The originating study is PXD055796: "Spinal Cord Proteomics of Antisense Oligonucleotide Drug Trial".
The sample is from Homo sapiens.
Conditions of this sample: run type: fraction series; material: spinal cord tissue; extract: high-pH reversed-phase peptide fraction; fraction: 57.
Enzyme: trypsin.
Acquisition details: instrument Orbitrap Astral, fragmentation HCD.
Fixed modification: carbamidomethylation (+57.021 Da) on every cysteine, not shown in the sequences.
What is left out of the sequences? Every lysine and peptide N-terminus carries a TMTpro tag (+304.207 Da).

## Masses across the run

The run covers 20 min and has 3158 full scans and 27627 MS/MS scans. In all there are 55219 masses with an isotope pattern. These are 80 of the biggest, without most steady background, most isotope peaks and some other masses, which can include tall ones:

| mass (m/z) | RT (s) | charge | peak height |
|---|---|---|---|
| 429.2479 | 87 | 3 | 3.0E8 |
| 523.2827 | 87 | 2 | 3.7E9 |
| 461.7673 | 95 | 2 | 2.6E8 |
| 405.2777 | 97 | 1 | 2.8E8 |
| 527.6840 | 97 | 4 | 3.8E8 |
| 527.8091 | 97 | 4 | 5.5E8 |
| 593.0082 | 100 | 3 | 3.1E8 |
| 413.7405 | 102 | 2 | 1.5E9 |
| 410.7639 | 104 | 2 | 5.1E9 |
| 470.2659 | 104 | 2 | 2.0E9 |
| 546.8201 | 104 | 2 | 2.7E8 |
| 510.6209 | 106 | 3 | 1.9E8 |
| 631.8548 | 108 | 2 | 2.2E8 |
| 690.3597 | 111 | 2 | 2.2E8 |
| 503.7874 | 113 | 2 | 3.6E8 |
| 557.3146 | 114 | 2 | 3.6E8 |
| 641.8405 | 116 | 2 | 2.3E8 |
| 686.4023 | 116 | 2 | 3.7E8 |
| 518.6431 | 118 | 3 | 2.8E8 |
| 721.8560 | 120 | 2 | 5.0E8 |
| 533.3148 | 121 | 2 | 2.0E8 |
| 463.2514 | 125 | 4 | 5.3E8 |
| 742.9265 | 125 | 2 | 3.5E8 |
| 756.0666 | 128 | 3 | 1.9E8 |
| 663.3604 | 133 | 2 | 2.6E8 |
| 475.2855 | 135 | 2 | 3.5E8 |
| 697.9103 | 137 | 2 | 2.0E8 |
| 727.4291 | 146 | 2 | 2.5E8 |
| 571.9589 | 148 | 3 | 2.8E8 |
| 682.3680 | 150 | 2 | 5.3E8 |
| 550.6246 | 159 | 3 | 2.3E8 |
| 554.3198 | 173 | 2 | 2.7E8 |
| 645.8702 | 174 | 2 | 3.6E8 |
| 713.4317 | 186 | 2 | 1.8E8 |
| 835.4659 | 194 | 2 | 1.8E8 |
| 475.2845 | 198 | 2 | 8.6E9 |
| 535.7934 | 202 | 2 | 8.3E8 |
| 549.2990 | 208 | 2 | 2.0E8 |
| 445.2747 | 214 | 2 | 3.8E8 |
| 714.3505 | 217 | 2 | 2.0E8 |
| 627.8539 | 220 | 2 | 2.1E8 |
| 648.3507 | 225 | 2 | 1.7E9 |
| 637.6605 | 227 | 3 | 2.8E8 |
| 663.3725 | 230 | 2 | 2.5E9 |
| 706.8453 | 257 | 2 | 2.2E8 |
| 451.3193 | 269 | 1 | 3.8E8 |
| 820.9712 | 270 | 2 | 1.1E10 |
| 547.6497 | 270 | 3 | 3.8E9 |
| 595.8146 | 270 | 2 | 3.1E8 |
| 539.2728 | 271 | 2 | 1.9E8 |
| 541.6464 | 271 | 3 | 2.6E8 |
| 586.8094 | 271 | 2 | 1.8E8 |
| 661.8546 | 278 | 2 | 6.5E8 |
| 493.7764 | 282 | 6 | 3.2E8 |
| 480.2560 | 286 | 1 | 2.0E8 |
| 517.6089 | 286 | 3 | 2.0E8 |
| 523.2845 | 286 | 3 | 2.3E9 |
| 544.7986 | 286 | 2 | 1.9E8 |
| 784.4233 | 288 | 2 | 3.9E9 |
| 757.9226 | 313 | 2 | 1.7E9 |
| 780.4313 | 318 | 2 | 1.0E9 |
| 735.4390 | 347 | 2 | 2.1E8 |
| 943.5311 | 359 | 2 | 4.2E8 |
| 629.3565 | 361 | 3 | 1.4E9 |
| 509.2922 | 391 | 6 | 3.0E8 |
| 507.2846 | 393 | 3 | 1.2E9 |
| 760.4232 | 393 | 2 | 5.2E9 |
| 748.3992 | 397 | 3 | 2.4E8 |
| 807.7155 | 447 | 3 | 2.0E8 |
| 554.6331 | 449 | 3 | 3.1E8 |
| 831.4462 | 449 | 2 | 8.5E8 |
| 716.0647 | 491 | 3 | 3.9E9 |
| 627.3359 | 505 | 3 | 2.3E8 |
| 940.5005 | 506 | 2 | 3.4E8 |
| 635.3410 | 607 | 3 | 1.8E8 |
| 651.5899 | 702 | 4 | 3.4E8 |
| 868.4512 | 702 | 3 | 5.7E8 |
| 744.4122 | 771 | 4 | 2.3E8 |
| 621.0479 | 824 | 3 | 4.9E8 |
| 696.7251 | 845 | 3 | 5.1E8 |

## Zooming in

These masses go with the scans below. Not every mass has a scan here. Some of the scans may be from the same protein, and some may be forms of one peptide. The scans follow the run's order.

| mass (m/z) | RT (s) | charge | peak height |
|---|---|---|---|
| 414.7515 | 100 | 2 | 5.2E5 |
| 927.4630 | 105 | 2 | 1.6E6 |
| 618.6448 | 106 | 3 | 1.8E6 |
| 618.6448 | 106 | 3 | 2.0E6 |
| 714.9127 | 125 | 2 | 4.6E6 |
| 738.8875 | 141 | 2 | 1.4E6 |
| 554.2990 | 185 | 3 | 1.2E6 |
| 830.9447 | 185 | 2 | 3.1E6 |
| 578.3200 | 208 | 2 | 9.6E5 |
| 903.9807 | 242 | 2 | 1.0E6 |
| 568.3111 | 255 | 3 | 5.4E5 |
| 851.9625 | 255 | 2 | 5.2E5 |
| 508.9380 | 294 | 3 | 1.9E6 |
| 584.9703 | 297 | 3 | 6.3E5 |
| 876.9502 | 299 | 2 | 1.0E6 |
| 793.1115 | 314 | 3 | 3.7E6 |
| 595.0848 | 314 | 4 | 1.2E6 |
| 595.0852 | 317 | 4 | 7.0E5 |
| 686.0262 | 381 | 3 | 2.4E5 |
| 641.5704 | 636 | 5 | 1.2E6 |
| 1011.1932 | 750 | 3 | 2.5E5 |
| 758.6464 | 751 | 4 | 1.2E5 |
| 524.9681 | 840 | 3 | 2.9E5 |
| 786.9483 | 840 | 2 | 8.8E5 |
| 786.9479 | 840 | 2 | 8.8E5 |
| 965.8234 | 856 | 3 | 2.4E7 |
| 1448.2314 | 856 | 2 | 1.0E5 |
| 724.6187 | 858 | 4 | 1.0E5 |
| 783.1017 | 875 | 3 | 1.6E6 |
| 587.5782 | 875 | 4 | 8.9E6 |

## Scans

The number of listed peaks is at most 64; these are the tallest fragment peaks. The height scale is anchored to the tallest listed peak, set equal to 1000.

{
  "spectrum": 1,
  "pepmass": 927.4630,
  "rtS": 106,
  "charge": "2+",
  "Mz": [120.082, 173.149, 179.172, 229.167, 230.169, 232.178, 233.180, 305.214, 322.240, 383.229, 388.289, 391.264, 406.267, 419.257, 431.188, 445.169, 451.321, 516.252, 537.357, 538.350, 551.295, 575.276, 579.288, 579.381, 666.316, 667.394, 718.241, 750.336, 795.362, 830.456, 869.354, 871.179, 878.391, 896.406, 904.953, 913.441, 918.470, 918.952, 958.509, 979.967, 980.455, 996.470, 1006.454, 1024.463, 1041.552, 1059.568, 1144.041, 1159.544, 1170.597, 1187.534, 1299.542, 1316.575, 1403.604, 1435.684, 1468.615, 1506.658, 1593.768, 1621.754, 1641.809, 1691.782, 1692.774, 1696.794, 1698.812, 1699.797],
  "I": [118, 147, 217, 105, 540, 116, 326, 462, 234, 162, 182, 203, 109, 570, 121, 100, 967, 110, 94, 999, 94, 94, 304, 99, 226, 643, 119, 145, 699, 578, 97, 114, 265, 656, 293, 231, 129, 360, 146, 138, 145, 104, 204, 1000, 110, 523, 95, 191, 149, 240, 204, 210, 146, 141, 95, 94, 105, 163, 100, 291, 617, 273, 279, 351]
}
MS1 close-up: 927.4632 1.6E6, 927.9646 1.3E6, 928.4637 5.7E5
Fragment matches:
| m/z | ion |
|---|---|
| 1024.46 | b6 |
| 538.35 | y2 |
| 451.32 | y1 |
| 795.36 | b4 |
| 896.41 | b5 |
| 667.39 | y3 |
| 830.46 | y4 |
| 419.26 | b1 |
| 1059.57 | y6 |
| 305.21 | whole tag |
| 918.95 | prec-NH3++ |
| 579.29 | b2 |
| 878.39 | b5-H2O |
| 1187.53 | b7 |
| 666.32 | b3 |
| 1316.58 | b8 |
| 1299.54 | b8-NH3 |
| 1006.45 | b6-H2O |
| 391.26 | a1 |
| 1170.60 | y7-H2O |
| 1403.60 | b9 |
| 958.51 | y5 |
| 1435.68 | y9 |
| 918.47 | prec-H2O++ |
| 1041.55 | y6-H2O |
| 996.47 | a6 |
| 551.30 | a2 |
Match: NCSETQYESK - 0.99

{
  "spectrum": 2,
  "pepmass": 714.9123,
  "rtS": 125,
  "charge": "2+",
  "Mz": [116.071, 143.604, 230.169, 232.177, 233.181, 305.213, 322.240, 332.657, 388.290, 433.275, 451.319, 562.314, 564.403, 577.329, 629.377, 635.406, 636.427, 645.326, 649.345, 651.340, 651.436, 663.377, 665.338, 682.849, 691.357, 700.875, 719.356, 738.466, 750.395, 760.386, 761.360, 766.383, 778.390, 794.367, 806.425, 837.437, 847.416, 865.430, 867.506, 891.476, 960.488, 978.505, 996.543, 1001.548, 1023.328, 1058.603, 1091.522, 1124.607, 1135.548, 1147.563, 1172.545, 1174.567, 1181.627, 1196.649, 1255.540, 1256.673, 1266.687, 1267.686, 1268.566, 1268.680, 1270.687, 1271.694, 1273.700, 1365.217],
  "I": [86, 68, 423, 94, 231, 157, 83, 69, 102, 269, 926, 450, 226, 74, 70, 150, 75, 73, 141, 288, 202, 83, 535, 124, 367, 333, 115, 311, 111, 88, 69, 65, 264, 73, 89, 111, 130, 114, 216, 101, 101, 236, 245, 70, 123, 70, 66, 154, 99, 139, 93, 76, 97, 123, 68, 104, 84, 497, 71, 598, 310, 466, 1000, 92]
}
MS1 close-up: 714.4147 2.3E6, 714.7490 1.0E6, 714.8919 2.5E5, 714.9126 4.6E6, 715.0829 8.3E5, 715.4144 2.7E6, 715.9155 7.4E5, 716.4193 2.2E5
Fragment matches:
| m/z | ion |
|---|---|
| 451.32 | y1 |
| 562.31 | b2 |
| 691.36 | b3 |
| 738.47 | y4 |
| 433.28 | b1 |
| 778.39 | b4 |
| 996.54 | y6 |
| 978.51 | b6 |
| 564.40 | y2 |
| 867.51 | y5 |
| 651.44 | y3 |
| 305.21 | whole tag |
| 847.42 | b5-H2O |
| 750.40 | a4 |
| 960.49 | b6-H2O |
| 760.39 | b4-H2O |
| 761.36 | b4-NH3 |
Match: QEESSLK - 0.99

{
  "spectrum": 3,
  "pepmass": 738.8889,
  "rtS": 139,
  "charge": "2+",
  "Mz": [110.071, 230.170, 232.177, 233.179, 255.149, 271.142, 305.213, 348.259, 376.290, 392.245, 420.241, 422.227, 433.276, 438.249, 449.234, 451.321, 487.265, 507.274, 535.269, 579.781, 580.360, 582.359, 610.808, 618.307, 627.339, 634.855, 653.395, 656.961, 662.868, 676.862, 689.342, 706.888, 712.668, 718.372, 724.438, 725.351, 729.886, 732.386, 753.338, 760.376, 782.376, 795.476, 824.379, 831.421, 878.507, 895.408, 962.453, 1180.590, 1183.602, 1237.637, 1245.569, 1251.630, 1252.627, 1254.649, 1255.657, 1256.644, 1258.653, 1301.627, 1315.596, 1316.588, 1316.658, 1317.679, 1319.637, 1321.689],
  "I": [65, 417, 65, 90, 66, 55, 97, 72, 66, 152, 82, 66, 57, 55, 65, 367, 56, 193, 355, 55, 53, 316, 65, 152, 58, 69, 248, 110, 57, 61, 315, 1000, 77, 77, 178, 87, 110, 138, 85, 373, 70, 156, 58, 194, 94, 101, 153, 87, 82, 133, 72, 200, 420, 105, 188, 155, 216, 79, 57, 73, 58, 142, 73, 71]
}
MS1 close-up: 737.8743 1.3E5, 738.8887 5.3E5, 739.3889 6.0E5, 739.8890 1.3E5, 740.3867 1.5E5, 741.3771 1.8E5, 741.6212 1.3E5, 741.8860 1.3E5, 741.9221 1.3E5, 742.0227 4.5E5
Fragment matches:
| m/z | ion |
|---|---|
| 706.89 | prec-CH4SO++ |
| 760.38 | b5-CH4SO |
| 451.32 | y1 |
| 535.27 | b2 |
| 582.36 | y2 |
| 689.34 | b4-CH4SO |
| 653.40 | y3 |
| 831.42 | b6-CH4SO |
| 507.27 | a2 |
| 724.44 | y4 |
| 795.48 | y5 |
| 962.45 | b7-CH4SO |
| 618.31 | b3-CH4SO |
| 392.25 | a1 |
| 729.89 | prec-H2O++ |
| 895.41 | b6 |
| 305.21 | whole tag |
| 878.51 | y6-CH4SO |
| 725.35 | a4 |
| 753.34 | b4 |
| 420.24 | b1 |
| 824.38 | b5 |
Match: DDM[Oxidation]AAAMK - 0.99

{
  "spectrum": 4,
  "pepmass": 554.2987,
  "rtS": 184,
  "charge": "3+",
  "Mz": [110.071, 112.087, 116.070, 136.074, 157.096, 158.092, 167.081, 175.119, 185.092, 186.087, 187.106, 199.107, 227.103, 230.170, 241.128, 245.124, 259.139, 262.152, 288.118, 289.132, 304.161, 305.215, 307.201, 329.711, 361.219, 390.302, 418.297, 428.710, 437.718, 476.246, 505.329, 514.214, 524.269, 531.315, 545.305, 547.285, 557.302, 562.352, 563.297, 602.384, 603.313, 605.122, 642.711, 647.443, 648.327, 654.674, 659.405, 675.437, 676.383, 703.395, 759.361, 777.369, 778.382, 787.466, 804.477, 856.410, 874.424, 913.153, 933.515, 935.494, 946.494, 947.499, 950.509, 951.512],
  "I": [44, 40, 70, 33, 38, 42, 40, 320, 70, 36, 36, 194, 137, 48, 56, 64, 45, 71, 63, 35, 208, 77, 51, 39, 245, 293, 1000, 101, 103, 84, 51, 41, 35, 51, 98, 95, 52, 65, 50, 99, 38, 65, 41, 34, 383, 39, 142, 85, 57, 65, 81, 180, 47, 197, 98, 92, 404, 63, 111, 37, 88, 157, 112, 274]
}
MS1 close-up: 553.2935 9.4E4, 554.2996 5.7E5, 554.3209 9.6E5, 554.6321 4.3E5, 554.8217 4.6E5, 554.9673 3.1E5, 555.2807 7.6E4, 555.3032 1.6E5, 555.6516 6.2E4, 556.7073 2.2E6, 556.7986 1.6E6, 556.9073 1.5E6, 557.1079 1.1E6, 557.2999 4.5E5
Fragment matches:
| m/z | ion |
|---|---|
| 418.30 | b1 |
| 874.42 | y8 |
| 648.33 | y6 |
| 175.12 | y1 |
| 390.30 | a1 |
| 361.22 | y3 |
| 787.47 | b5 |
| 199.11 | int PE-CO |
| 777.37 | y7 |
| 659.41 | b4 |
| 227.10 | int PE |
| 437.72 | y8++ |
| 428.71 | y8-H2O++ |
| 602.38 | b3 |
| 547.29 | y5 |
| 856.41 | y8-H2O |
| 476.25 | y4 |
| 759.36 | y7-H2O |
| 305.22 | whole tag |
| 262.15 | y2 |
| 185.09 | int PS |
| 245.12 | y2-NH3 |
| 288.12 | int TAD |
| 158.09 | y1-NH3 |
| 514.21 | int PETAD |
| 112.09 | imm R-NH3 |
| 167.08 | int PS-H2O |
| 157.10 | int PS-CO |
| 186.09 | int GQ |
| 187.11 | int VS |
Match: IPSGQPETADVSR - 0.99

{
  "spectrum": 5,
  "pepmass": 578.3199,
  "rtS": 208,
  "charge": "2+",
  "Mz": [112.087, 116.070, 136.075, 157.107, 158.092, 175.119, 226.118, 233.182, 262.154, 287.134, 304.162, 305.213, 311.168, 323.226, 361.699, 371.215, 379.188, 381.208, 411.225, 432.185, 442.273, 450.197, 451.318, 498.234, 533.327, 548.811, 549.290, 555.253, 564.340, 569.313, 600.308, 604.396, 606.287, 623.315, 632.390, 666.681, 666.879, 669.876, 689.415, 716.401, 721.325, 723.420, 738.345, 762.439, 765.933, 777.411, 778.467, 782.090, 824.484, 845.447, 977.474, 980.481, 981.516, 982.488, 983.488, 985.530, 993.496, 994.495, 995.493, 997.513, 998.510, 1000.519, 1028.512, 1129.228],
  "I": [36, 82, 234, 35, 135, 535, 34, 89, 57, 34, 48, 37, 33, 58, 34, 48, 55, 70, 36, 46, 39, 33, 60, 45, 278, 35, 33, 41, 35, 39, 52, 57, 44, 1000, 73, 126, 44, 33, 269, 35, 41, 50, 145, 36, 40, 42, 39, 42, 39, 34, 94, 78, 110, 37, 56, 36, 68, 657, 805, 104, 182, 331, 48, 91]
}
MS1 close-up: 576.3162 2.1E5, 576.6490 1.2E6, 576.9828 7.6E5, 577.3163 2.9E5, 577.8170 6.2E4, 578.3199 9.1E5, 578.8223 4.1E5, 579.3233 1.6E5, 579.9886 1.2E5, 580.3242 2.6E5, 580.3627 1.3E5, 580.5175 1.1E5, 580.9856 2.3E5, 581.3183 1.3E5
Fragment matches:
| m/z | ion |
|---|---|
| 623.32 | y5 |
| 175.12 | y1 |
| 533.33 | b2 |
| 689.42 | b4 |
| 136.08 | imm Y |
| 738.35 | y6 |
| 158.09 | y1-NH3 |
| 981.52 | b6 |
| 632.39 | b3 |
| 604.40 | a3 |
| 304.16 | y2 |
| 606.29 | y5-NH3 |
| 569.31 | prec-H2O++ |
| 305.21 | whole tag |
| 112.09 | imm R-NH3 |
| 157.11 | y1-H2O |
| 287.13 | y2-NH3 |
| 450.20 | y3-NH3 |
Match: IDVGYER - 0.99

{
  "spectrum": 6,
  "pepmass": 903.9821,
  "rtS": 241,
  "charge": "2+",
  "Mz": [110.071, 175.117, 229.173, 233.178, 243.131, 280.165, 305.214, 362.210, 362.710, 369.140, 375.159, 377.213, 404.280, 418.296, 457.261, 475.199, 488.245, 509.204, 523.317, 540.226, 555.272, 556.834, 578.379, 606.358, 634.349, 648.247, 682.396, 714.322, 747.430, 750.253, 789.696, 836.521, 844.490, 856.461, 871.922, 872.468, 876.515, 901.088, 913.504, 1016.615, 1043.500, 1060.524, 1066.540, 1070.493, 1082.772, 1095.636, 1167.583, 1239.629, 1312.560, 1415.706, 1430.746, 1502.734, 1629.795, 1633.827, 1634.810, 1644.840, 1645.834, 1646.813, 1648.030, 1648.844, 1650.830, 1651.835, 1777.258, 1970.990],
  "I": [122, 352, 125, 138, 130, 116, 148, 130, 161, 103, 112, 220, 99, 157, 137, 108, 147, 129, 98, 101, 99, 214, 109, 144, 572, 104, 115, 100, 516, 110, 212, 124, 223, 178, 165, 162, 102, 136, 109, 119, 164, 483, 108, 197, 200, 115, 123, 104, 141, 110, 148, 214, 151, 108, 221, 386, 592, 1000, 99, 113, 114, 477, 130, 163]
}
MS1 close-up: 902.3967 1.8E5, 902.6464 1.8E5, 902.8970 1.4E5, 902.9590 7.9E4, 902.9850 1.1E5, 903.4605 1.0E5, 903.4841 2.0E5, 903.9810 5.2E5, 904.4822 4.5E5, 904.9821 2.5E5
Fragment matches:
| m/z | ion |
|---|---|
| 634.35 | b4 |
| 747.43 | b5 |
| 1060.52 | y9 |
| 175.12 | y1 |
| 844.49 | b6 |
| 377.21 | y3 |
| 1043.50 | y9-NH3 |
| 1430.75 | b11 |
| 305.21 | whole tag |
| 488.25 | y4-H2O |
| 1415.71 | y13 |
| 913.50 | b7-H2O |
| 555.27 | int PSLQE |
Match: SGGQLPSLQEETTR - 0.90

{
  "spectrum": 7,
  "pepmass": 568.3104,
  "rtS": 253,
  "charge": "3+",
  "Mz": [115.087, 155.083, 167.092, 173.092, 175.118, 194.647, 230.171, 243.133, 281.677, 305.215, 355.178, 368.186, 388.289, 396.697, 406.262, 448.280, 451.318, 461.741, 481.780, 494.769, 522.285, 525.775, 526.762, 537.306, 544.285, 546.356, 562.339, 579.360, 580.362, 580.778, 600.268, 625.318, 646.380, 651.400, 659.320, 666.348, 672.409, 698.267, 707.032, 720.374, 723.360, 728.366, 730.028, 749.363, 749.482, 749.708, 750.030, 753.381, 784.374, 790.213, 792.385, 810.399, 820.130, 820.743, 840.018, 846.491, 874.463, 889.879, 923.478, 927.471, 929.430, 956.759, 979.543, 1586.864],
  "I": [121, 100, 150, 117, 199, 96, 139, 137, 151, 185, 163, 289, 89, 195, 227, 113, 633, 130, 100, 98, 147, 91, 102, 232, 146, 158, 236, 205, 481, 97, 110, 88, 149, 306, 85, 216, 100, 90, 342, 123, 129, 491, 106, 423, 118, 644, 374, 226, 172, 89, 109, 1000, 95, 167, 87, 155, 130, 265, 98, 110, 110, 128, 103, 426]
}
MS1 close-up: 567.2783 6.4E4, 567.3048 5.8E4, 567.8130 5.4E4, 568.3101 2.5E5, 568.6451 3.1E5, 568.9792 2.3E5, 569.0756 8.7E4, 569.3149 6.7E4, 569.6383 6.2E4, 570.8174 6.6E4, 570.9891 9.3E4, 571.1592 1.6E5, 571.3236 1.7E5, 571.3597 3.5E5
Fragment matches:
| m/z | ion |
|---|---|
| 810.40 | b5 |
| 451.32 | y1 |
| 580.36 | y2 |
| 651.40 | y3 |
| 537.31 | b2 |
| 406.26 | b1 |
| 753.38 | b4 |
| 666.35 | b3 |
| 305.22 | whole tag |
| 281.68 | y2-H2O++ |
| 792.39 | b5-H2O |
| 923.48 | b6 |
Match: TMESGLEAEK - 0.99

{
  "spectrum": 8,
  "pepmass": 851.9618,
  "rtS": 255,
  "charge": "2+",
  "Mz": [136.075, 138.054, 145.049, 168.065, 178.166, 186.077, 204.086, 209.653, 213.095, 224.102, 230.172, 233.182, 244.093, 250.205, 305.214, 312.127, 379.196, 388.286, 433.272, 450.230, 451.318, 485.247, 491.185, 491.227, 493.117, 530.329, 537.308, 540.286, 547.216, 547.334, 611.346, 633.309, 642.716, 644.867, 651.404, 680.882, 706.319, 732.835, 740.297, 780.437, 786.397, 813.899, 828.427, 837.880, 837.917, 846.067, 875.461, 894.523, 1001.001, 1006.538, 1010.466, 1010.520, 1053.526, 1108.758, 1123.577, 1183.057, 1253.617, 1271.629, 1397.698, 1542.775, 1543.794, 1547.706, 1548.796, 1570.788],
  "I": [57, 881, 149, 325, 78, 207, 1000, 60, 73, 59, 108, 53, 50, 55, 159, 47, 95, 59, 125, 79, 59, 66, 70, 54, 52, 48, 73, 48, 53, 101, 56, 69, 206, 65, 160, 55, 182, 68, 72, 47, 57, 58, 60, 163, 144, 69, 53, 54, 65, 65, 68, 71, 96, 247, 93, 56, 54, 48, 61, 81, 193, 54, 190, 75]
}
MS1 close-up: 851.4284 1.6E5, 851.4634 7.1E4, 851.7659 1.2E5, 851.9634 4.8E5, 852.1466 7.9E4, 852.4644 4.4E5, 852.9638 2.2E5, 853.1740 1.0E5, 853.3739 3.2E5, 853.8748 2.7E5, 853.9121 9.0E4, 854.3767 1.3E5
The same neutral mass as scan 7, at another charge and at about the same time. Shared peaks include scan 7's b2, y1 and y3.
Fragment matches:
| m/z | ion |
|---|---|
| 651.40 | y3 |
| 1123.58 | b8 |
| 537.31 | b2 |
| 451.32 | y1 |
| 780.44 | y4 |
Match: TMESGLEAEK - 0.90

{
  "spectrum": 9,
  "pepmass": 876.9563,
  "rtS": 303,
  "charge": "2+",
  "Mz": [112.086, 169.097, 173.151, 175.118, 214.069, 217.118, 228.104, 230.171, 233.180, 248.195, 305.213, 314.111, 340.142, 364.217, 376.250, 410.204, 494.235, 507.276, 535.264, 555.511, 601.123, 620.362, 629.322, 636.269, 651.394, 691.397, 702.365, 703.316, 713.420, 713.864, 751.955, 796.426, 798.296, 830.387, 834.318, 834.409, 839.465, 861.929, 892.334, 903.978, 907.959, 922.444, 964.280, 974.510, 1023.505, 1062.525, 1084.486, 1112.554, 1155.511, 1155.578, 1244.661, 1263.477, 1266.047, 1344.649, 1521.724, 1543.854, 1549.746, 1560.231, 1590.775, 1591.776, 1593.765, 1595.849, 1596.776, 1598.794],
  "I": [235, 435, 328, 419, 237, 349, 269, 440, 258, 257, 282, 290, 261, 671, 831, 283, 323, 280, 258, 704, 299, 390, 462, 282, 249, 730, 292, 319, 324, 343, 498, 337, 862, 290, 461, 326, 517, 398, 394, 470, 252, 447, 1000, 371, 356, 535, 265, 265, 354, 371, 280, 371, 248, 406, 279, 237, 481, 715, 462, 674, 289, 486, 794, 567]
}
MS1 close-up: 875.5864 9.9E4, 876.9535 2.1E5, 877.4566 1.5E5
Fragment matches:
| m/z | ion |
|---|---|
| 691.40 | b4 |
| 1062.53 | y10 |
| 175.12 | y1 |
| 1344.65 | y13-NH3 |
| 620.36 | b3 |
| 834.41 | y8 |
| 305.21 | whole tag |
| 507.28 | b2 |
| 112.09 | imm R-NH3 |
Match: SDLAVEAGAPYAER - 0.90

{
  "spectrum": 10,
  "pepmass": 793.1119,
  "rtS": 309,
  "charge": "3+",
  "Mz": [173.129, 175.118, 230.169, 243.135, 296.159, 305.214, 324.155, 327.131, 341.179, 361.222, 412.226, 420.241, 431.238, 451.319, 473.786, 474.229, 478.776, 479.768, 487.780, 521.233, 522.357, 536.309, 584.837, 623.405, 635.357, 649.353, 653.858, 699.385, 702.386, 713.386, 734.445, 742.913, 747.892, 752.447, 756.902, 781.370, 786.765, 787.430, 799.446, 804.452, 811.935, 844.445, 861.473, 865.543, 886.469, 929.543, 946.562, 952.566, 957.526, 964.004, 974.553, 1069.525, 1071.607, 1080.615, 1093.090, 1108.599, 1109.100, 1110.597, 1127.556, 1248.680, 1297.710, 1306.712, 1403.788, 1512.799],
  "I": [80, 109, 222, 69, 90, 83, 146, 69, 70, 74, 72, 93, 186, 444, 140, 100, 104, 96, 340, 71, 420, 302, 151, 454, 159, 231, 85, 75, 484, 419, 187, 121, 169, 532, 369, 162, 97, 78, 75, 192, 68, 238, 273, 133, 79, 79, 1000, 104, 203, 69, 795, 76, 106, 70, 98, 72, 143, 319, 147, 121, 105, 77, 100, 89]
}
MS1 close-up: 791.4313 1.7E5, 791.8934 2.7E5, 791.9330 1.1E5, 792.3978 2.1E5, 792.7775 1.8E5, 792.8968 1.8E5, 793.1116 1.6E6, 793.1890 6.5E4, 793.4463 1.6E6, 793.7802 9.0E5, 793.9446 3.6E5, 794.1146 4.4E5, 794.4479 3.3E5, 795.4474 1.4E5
Fragment matches:
| m/z | ion |
|---|---|
| 946.56 | a6 |
| 974.55 | b6 |
| 752.45 | y4 |
| 702.39 | y10++ |
| 623.41 | y3 |
| 451.32 | y1 |
| 522.36 | y2 |
| 713.39 | b10++ |
| 756.90 | b11++ |
| 487.78 | b6++ |
| 536.31 | b7++ |
| 861.47 | b5 |
| 844.45 | b5-NH3 |
| 649.35 | b9++ |
| 957.53 | b6-NH3 |
| 804.45 | b4 |
| 734.45 | y4-H2O |
| 431.24 | b5++ |
| 747.89 | b11-H2O++ |
| 584.84 | b8++ |
| 324.16 | int PPE |
| 865.54 | y5 |
| 1071.61 | b7 |
| 1297.71 | b9 |
| 952.57 | y6 |
| 478.78 | b6-H2O++ |
| 1403.79 | y10 |
| 420.24 | b1 |
| 1512.80 | b11 |
| 653.86 | y9++ |
| 305.21 | whole tag |
| 787.43 | y12++ |
| 1306.71 | y9 |
| 1080.62 | y7 |
| 964.00 | b15++ |
| 243.14 | int LE |
Match: DREVGIPPEQSLETAK - 0.99

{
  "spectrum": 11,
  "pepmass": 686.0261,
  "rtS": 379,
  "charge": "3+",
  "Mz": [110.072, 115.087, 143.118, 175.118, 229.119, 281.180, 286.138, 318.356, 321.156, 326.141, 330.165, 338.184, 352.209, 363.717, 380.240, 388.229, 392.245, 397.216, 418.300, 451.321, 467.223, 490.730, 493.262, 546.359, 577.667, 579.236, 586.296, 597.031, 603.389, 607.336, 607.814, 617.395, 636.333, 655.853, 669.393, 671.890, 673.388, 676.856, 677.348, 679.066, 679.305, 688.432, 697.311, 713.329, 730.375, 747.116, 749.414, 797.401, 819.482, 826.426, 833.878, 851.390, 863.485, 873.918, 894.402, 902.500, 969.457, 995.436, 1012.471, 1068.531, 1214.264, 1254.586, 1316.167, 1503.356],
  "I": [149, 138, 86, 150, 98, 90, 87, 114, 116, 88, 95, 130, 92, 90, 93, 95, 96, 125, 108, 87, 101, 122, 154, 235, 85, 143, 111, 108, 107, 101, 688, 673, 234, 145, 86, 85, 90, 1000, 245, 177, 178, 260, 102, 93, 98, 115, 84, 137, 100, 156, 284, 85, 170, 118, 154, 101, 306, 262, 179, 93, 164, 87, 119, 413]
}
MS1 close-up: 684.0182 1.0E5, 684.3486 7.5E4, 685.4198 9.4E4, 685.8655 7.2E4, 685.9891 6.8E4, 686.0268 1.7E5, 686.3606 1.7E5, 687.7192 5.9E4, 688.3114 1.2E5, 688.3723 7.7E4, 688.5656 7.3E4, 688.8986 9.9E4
Fragment matches:
| m/z | ion |
|---|---|
| 617.40 | b4 |
| 688.43 | b5 |
| 546.36 | b3 |
| 679.31 | y5-H2O |
| 175.12 | y1 |
| 579.24 | y4-NH3 |
| 338.18 | y2 |
| 321.16 | y2-NH3 |
| 418.30 | b1 |
| 697.31 | y5 |
| 467.22 | y3 |
| 286.14 | int DAV |
Match: LGAAAADAVTGRTEEYR as its M+1 isotope - 0.90

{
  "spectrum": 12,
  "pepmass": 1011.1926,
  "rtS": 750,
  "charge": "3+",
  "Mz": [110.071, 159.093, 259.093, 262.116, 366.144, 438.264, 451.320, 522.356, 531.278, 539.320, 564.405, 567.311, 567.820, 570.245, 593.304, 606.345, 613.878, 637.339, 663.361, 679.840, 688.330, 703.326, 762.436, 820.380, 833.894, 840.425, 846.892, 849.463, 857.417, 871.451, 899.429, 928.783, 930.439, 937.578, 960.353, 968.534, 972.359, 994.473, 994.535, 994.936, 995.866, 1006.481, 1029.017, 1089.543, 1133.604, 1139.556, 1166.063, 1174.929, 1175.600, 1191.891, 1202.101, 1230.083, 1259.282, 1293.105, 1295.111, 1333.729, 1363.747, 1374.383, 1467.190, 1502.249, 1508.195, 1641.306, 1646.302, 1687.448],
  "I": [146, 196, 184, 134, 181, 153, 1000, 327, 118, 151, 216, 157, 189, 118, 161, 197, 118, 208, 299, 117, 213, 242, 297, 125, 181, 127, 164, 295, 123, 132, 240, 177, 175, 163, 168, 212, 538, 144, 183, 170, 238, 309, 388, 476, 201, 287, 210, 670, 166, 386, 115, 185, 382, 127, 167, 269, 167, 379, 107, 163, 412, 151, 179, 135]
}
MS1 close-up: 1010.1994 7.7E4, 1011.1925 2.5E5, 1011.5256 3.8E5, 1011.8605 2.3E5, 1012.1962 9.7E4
Fragment matches:
| m/z | ion |
|---|---|
| 451.32 | y1 |
| 663.36 | b4 |
| 762.44 | b5 |
| 849.46 | b6 |
| 1333.73 | b11 |
| 564.41 | y2 |
| 1133.60 | b9 |
| 606.35 | b3 |
| 994.54 | y6 |
| 871.45 | y22+++ |
Match: DSVGVSGNLSLPTTEEFEDDAIK - 0.90

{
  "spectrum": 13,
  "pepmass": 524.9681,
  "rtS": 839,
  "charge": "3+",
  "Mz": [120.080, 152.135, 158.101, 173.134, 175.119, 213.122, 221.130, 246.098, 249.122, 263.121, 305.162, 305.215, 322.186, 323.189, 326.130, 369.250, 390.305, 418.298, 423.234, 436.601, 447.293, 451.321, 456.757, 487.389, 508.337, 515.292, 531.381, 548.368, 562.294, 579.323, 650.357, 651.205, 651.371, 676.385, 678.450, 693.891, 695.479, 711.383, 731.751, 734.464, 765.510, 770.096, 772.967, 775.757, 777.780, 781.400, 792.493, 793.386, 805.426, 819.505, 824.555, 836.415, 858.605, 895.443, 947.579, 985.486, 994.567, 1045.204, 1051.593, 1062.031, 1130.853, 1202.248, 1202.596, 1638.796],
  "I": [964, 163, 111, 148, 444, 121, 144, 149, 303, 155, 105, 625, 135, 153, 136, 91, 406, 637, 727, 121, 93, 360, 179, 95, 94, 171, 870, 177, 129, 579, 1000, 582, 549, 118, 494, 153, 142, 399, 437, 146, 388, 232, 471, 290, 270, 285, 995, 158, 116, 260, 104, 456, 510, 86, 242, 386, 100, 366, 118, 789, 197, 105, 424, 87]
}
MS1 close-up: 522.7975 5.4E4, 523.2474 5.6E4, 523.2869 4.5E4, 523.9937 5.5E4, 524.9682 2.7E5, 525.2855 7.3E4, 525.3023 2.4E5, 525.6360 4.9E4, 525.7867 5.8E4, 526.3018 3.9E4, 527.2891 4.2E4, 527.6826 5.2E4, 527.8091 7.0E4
Fragment matches:
| m/z | ion |
|---|---|
| 650.36 | y6 |
| 792.49 | b4 |
| 120.08 | imm F |
| 531.38 | b2 |
| 423.23 | y3 |
| 418.30 | b1 |
| 305.22 | whole tag |
| 579.32 | y5 |
| 678.45 | b3 |
| 175.12 | y1 |
| 390.31 | a1 |
| 249.12 | int TF |
| 781.40 | y7 |
| 221.13 | int TF-CO |
| 322.19 | y2 |
| 562.29 | y5-NH3 |
| 1051.59 | b7 |
| 305.16 | y2-NH3 |
| 994.57 | b6 |
| 895.44 | y8 |
Match: LLFNMAGVTFR - 0.99

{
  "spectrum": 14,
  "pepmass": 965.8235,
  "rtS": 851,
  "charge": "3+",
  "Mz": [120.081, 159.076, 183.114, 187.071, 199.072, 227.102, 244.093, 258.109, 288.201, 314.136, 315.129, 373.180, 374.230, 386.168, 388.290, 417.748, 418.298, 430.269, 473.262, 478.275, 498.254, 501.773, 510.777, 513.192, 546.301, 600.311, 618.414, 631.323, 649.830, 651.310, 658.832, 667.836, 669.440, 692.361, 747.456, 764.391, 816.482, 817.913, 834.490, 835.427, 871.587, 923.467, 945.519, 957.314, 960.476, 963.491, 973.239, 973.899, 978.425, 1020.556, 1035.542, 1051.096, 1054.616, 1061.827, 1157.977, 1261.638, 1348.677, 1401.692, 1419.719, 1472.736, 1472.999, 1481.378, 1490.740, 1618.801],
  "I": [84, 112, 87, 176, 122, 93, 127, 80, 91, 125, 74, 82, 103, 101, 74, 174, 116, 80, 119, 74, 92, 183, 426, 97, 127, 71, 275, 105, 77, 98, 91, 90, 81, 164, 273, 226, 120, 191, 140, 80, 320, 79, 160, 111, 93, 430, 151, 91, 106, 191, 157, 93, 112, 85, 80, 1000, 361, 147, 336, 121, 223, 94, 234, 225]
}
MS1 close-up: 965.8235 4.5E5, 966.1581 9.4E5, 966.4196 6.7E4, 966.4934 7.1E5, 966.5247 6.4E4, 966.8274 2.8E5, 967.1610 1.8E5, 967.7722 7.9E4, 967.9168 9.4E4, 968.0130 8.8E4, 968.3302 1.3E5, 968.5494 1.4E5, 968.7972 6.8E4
Fragment matches:
| m/z | ion |
|---|---|
| 1261.64 | y11 |
| 1348.68 | y12 |
| 1419.72 | y13 |
| 618.41 | b3 |
| 747.46 | b4 |
| 1490.74 | y14 |
| 764.39 | y6 |
| 1618.80 | y16 |
| 1020.56 | b7 |
| 187.07 | int EG |
| 945.52 | b6-H2O |
| 1035.54 | y9 |
| 1401.69 | y13-H2O |
| 834.49 | b5 |
| 244.09 | int GEG |
| 314.14 | int SPE |
| 1472.74 | y14-H2O |
| 816.48 | b5-H2O |
| 418.30 | b1 |
| 159.08 | int AS |
| 631.32 | y11++ |
| 651.31 | y5 |
| 227.10 | int PE |
| 498.25 | int PELSA |
| 120.08 | imm F |
| 835.43 | y7 |
| 258.11 | int EGA |
| 315.13 | int EGAG |
Match: LSLESEGAGEGAAASPELSALEEAFR - 0.99

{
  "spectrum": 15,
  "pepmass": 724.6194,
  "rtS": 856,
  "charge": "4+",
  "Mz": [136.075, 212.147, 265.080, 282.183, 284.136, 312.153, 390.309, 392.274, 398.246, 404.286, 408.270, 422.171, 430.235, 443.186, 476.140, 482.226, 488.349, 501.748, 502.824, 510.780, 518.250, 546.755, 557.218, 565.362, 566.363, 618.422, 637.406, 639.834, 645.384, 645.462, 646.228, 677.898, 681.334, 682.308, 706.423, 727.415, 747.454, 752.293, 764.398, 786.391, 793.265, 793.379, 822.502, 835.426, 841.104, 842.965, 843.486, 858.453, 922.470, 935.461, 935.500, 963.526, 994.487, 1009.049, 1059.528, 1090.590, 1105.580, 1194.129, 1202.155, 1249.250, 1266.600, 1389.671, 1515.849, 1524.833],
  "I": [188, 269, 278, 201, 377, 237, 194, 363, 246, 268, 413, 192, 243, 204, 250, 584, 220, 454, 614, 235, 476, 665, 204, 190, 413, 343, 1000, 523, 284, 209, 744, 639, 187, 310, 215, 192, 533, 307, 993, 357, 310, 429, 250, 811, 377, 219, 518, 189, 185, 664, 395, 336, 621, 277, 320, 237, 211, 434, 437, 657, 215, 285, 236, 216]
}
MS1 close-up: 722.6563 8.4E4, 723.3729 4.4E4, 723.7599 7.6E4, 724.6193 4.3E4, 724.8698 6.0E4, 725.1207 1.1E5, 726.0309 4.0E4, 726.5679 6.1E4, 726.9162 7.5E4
The same neutral mass as scan 14, in a different charge state and at about the same time. The peaks in common include that scan's b3, b4, y6 and y7.
Fragment matches:
| m/z | ion |
|---|---|
| 764.40 | y6 |
| 835.43 | y7 |
| 747.45 | b4 |
| 618.42 | b3 |
| 963.53 | b6 |
| 390.31 | a1 |
| 922.47 | y8 |
Match: LSLESEGAGEGAAASPELSALEEAFR - 0.60

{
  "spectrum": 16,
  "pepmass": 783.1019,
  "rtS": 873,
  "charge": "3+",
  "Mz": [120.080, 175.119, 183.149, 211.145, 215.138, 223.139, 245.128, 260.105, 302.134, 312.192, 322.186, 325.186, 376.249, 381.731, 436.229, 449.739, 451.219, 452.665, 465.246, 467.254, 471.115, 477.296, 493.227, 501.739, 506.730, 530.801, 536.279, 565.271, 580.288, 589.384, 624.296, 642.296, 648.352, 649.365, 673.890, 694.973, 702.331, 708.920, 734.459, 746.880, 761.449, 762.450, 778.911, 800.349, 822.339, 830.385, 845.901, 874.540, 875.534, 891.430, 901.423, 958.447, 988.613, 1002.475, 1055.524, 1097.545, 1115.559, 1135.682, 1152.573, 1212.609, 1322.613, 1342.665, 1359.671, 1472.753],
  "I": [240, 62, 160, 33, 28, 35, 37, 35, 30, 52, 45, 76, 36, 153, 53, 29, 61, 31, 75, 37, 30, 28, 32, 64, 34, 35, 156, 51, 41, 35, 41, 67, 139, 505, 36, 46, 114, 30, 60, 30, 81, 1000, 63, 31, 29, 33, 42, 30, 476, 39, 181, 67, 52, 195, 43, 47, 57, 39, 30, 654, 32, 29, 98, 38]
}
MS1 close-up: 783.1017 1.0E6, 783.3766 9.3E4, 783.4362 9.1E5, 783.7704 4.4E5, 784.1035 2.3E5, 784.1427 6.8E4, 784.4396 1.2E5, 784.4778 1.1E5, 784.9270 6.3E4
Fragment matches:
| m/z | ion |
|---|---|
| 762.45 | b4 |
| 1212.61 | y10 |
| 649.37 | b3 |
| 875.53 | b5 |
| 120.08 | imm F |
| 1002.48 | y8 |
| 901.42 | y7 |
| 183.15 | int PL-CO |
| 536.28 | b2 |
| 702.33 | y5 |
| 1359.67 | y11 |
| 465.25 | b1 |
| 501.74 | y8++ |
| 175.12 | y1 |
| 451.22 | y7++ |
| 1115.56 | y9 |
| 436.23 | y3 |
| 312.19 | int PLT |
| 988.61 | b6 |
| 565.27 | y4 |
| 1097.55 | y9-H2O |
| 322.19 | y2 |
| 1135.68 | b7 |
| 1472.75 | y12 |
| 245.13 | int FP |
| 830.39 | y6 |
| 211.15 | int PL |
| 493.23 | y8-NH3++ |
| 1342.67 | y11-NH3 |
| 215.14 | int LT |
Match: CALLLLFPLTAQHENFR - 0.99

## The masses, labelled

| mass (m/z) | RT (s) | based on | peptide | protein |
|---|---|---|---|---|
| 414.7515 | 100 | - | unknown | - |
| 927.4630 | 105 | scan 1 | NCSETQYESK | YWHAG |
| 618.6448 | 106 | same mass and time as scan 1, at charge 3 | NCSETQYESK | YWHAG |
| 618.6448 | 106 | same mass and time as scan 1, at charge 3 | NCSETQYESK | YWHAG |
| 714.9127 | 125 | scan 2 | QEESSLK | WNK1 |
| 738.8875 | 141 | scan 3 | DDM[Oxidation]AAAMK | YWHAG (or a close relative) |
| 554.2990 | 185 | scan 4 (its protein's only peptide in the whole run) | IPSGQPETADVSR | PRUNE1 (rests on one peptide) |
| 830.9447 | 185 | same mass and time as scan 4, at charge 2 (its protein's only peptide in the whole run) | IPSGQPETADVSR | PRUNE1 (rests on one peptide) |
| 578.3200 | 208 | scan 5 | IDVGYER | ACTR3 (or a close relative) |
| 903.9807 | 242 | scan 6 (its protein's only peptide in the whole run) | SGGQLPSLQEETTR | FAM171A1 (rests on one peptide) |
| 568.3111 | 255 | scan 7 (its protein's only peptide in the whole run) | TMESGLEAEK | RASSF8 (rests on one peptide) |
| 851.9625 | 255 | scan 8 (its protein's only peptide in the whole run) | TMESGLEAEK | RASSF8 (rests on one peptide) |
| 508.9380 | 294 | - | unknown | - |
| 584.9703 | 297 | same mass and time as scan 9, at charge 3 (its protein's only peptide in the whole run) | SDLAVEAGAPYAER | IGSF8 (rests on one peptide) |
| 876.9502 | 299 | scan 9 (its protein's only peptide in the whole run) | SDLAVEAGAPYAER | IGSF8 (rests on one peptide) |
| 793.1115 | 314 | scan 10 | DREVGIPPEQSLETAK | ACTR3 |
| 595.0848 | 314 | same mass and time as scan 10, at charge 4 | DREVGIPPEQSLETAK | ACTR3 |
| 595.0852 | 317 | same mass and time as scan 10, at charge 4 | DREVGIPPEQSLETAK | ACTR3 |
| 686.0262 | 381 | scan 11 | LGAAAADAVTGRTEEYR as its M+1 isotope | WNK1 |
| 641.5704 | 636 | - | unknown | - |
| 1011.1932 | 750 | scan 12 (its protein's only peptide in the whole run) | DSVGVSGNLSLPTTEEFEDDAIK | CASP1 (rests on one peptide) |
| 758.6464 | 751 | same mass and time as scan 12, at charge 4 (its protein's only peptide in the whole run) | DSVGVSGNLSLPTTEEFEDDAIK | CASP1 (rests on one peptide) |
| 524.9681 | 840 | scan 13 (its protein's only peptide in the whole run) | LLFNMAGVTFR | DCTD (rests on one peptide) |
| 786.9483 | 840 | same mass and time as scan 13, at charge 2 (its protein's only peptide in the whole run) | LLFNMAGVTFR | DCTD (rests on one peptide) |
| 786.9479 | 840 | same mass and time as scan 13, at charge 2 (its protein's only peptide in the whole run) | LLFNMAGVTFR | DCTD (rests on one peptide) |
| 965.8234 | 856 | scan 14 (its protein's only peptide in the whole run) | LSLESEGAGEGAAASPELSALEEAFR | TPPP (rests on one peptide) |
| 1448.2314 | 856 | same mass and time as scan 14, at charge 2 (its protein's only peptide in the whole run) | LSLESEGAGEGAAASPELSALEEAFR | TPPP (rests on one peptide) |
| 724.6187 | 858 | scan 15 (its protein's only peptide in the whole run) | LSLESEGAGEGAAASPELSALEEAFR (uncertain) | TPPP, if the peptide is right (rests on one peptide) |
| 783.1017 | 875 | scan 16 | CALLLLFPLTAQHENFR | UCHL1 |
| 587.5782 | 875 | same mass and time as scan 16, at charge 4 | CALLLLFPLTAQHENFR | UCHL1 |

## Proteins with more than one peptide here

- Scans 1 and 3: 2 peptides of 14-3-3 protein gamma (YWHAG, P61981). These scans cover residues 21-28 and 111-120 of its 247 residues. 1 of the peptides could also come from a close relative.
- Scans 2 and 11: 2 peptides of Serine/threonine-protein kinase WNK1 (WNK1, Q9H4A3). These scans cover residues 39-55 and 584-590 of its 2382 residues.
- Scans 5 and 10: 2 peptides of Actin-related protein 3 (ACTR3, P61158). These scans cover residues 210-225 and 269-275 of its 418 residues. 1 of the peptides could also come from a close relative.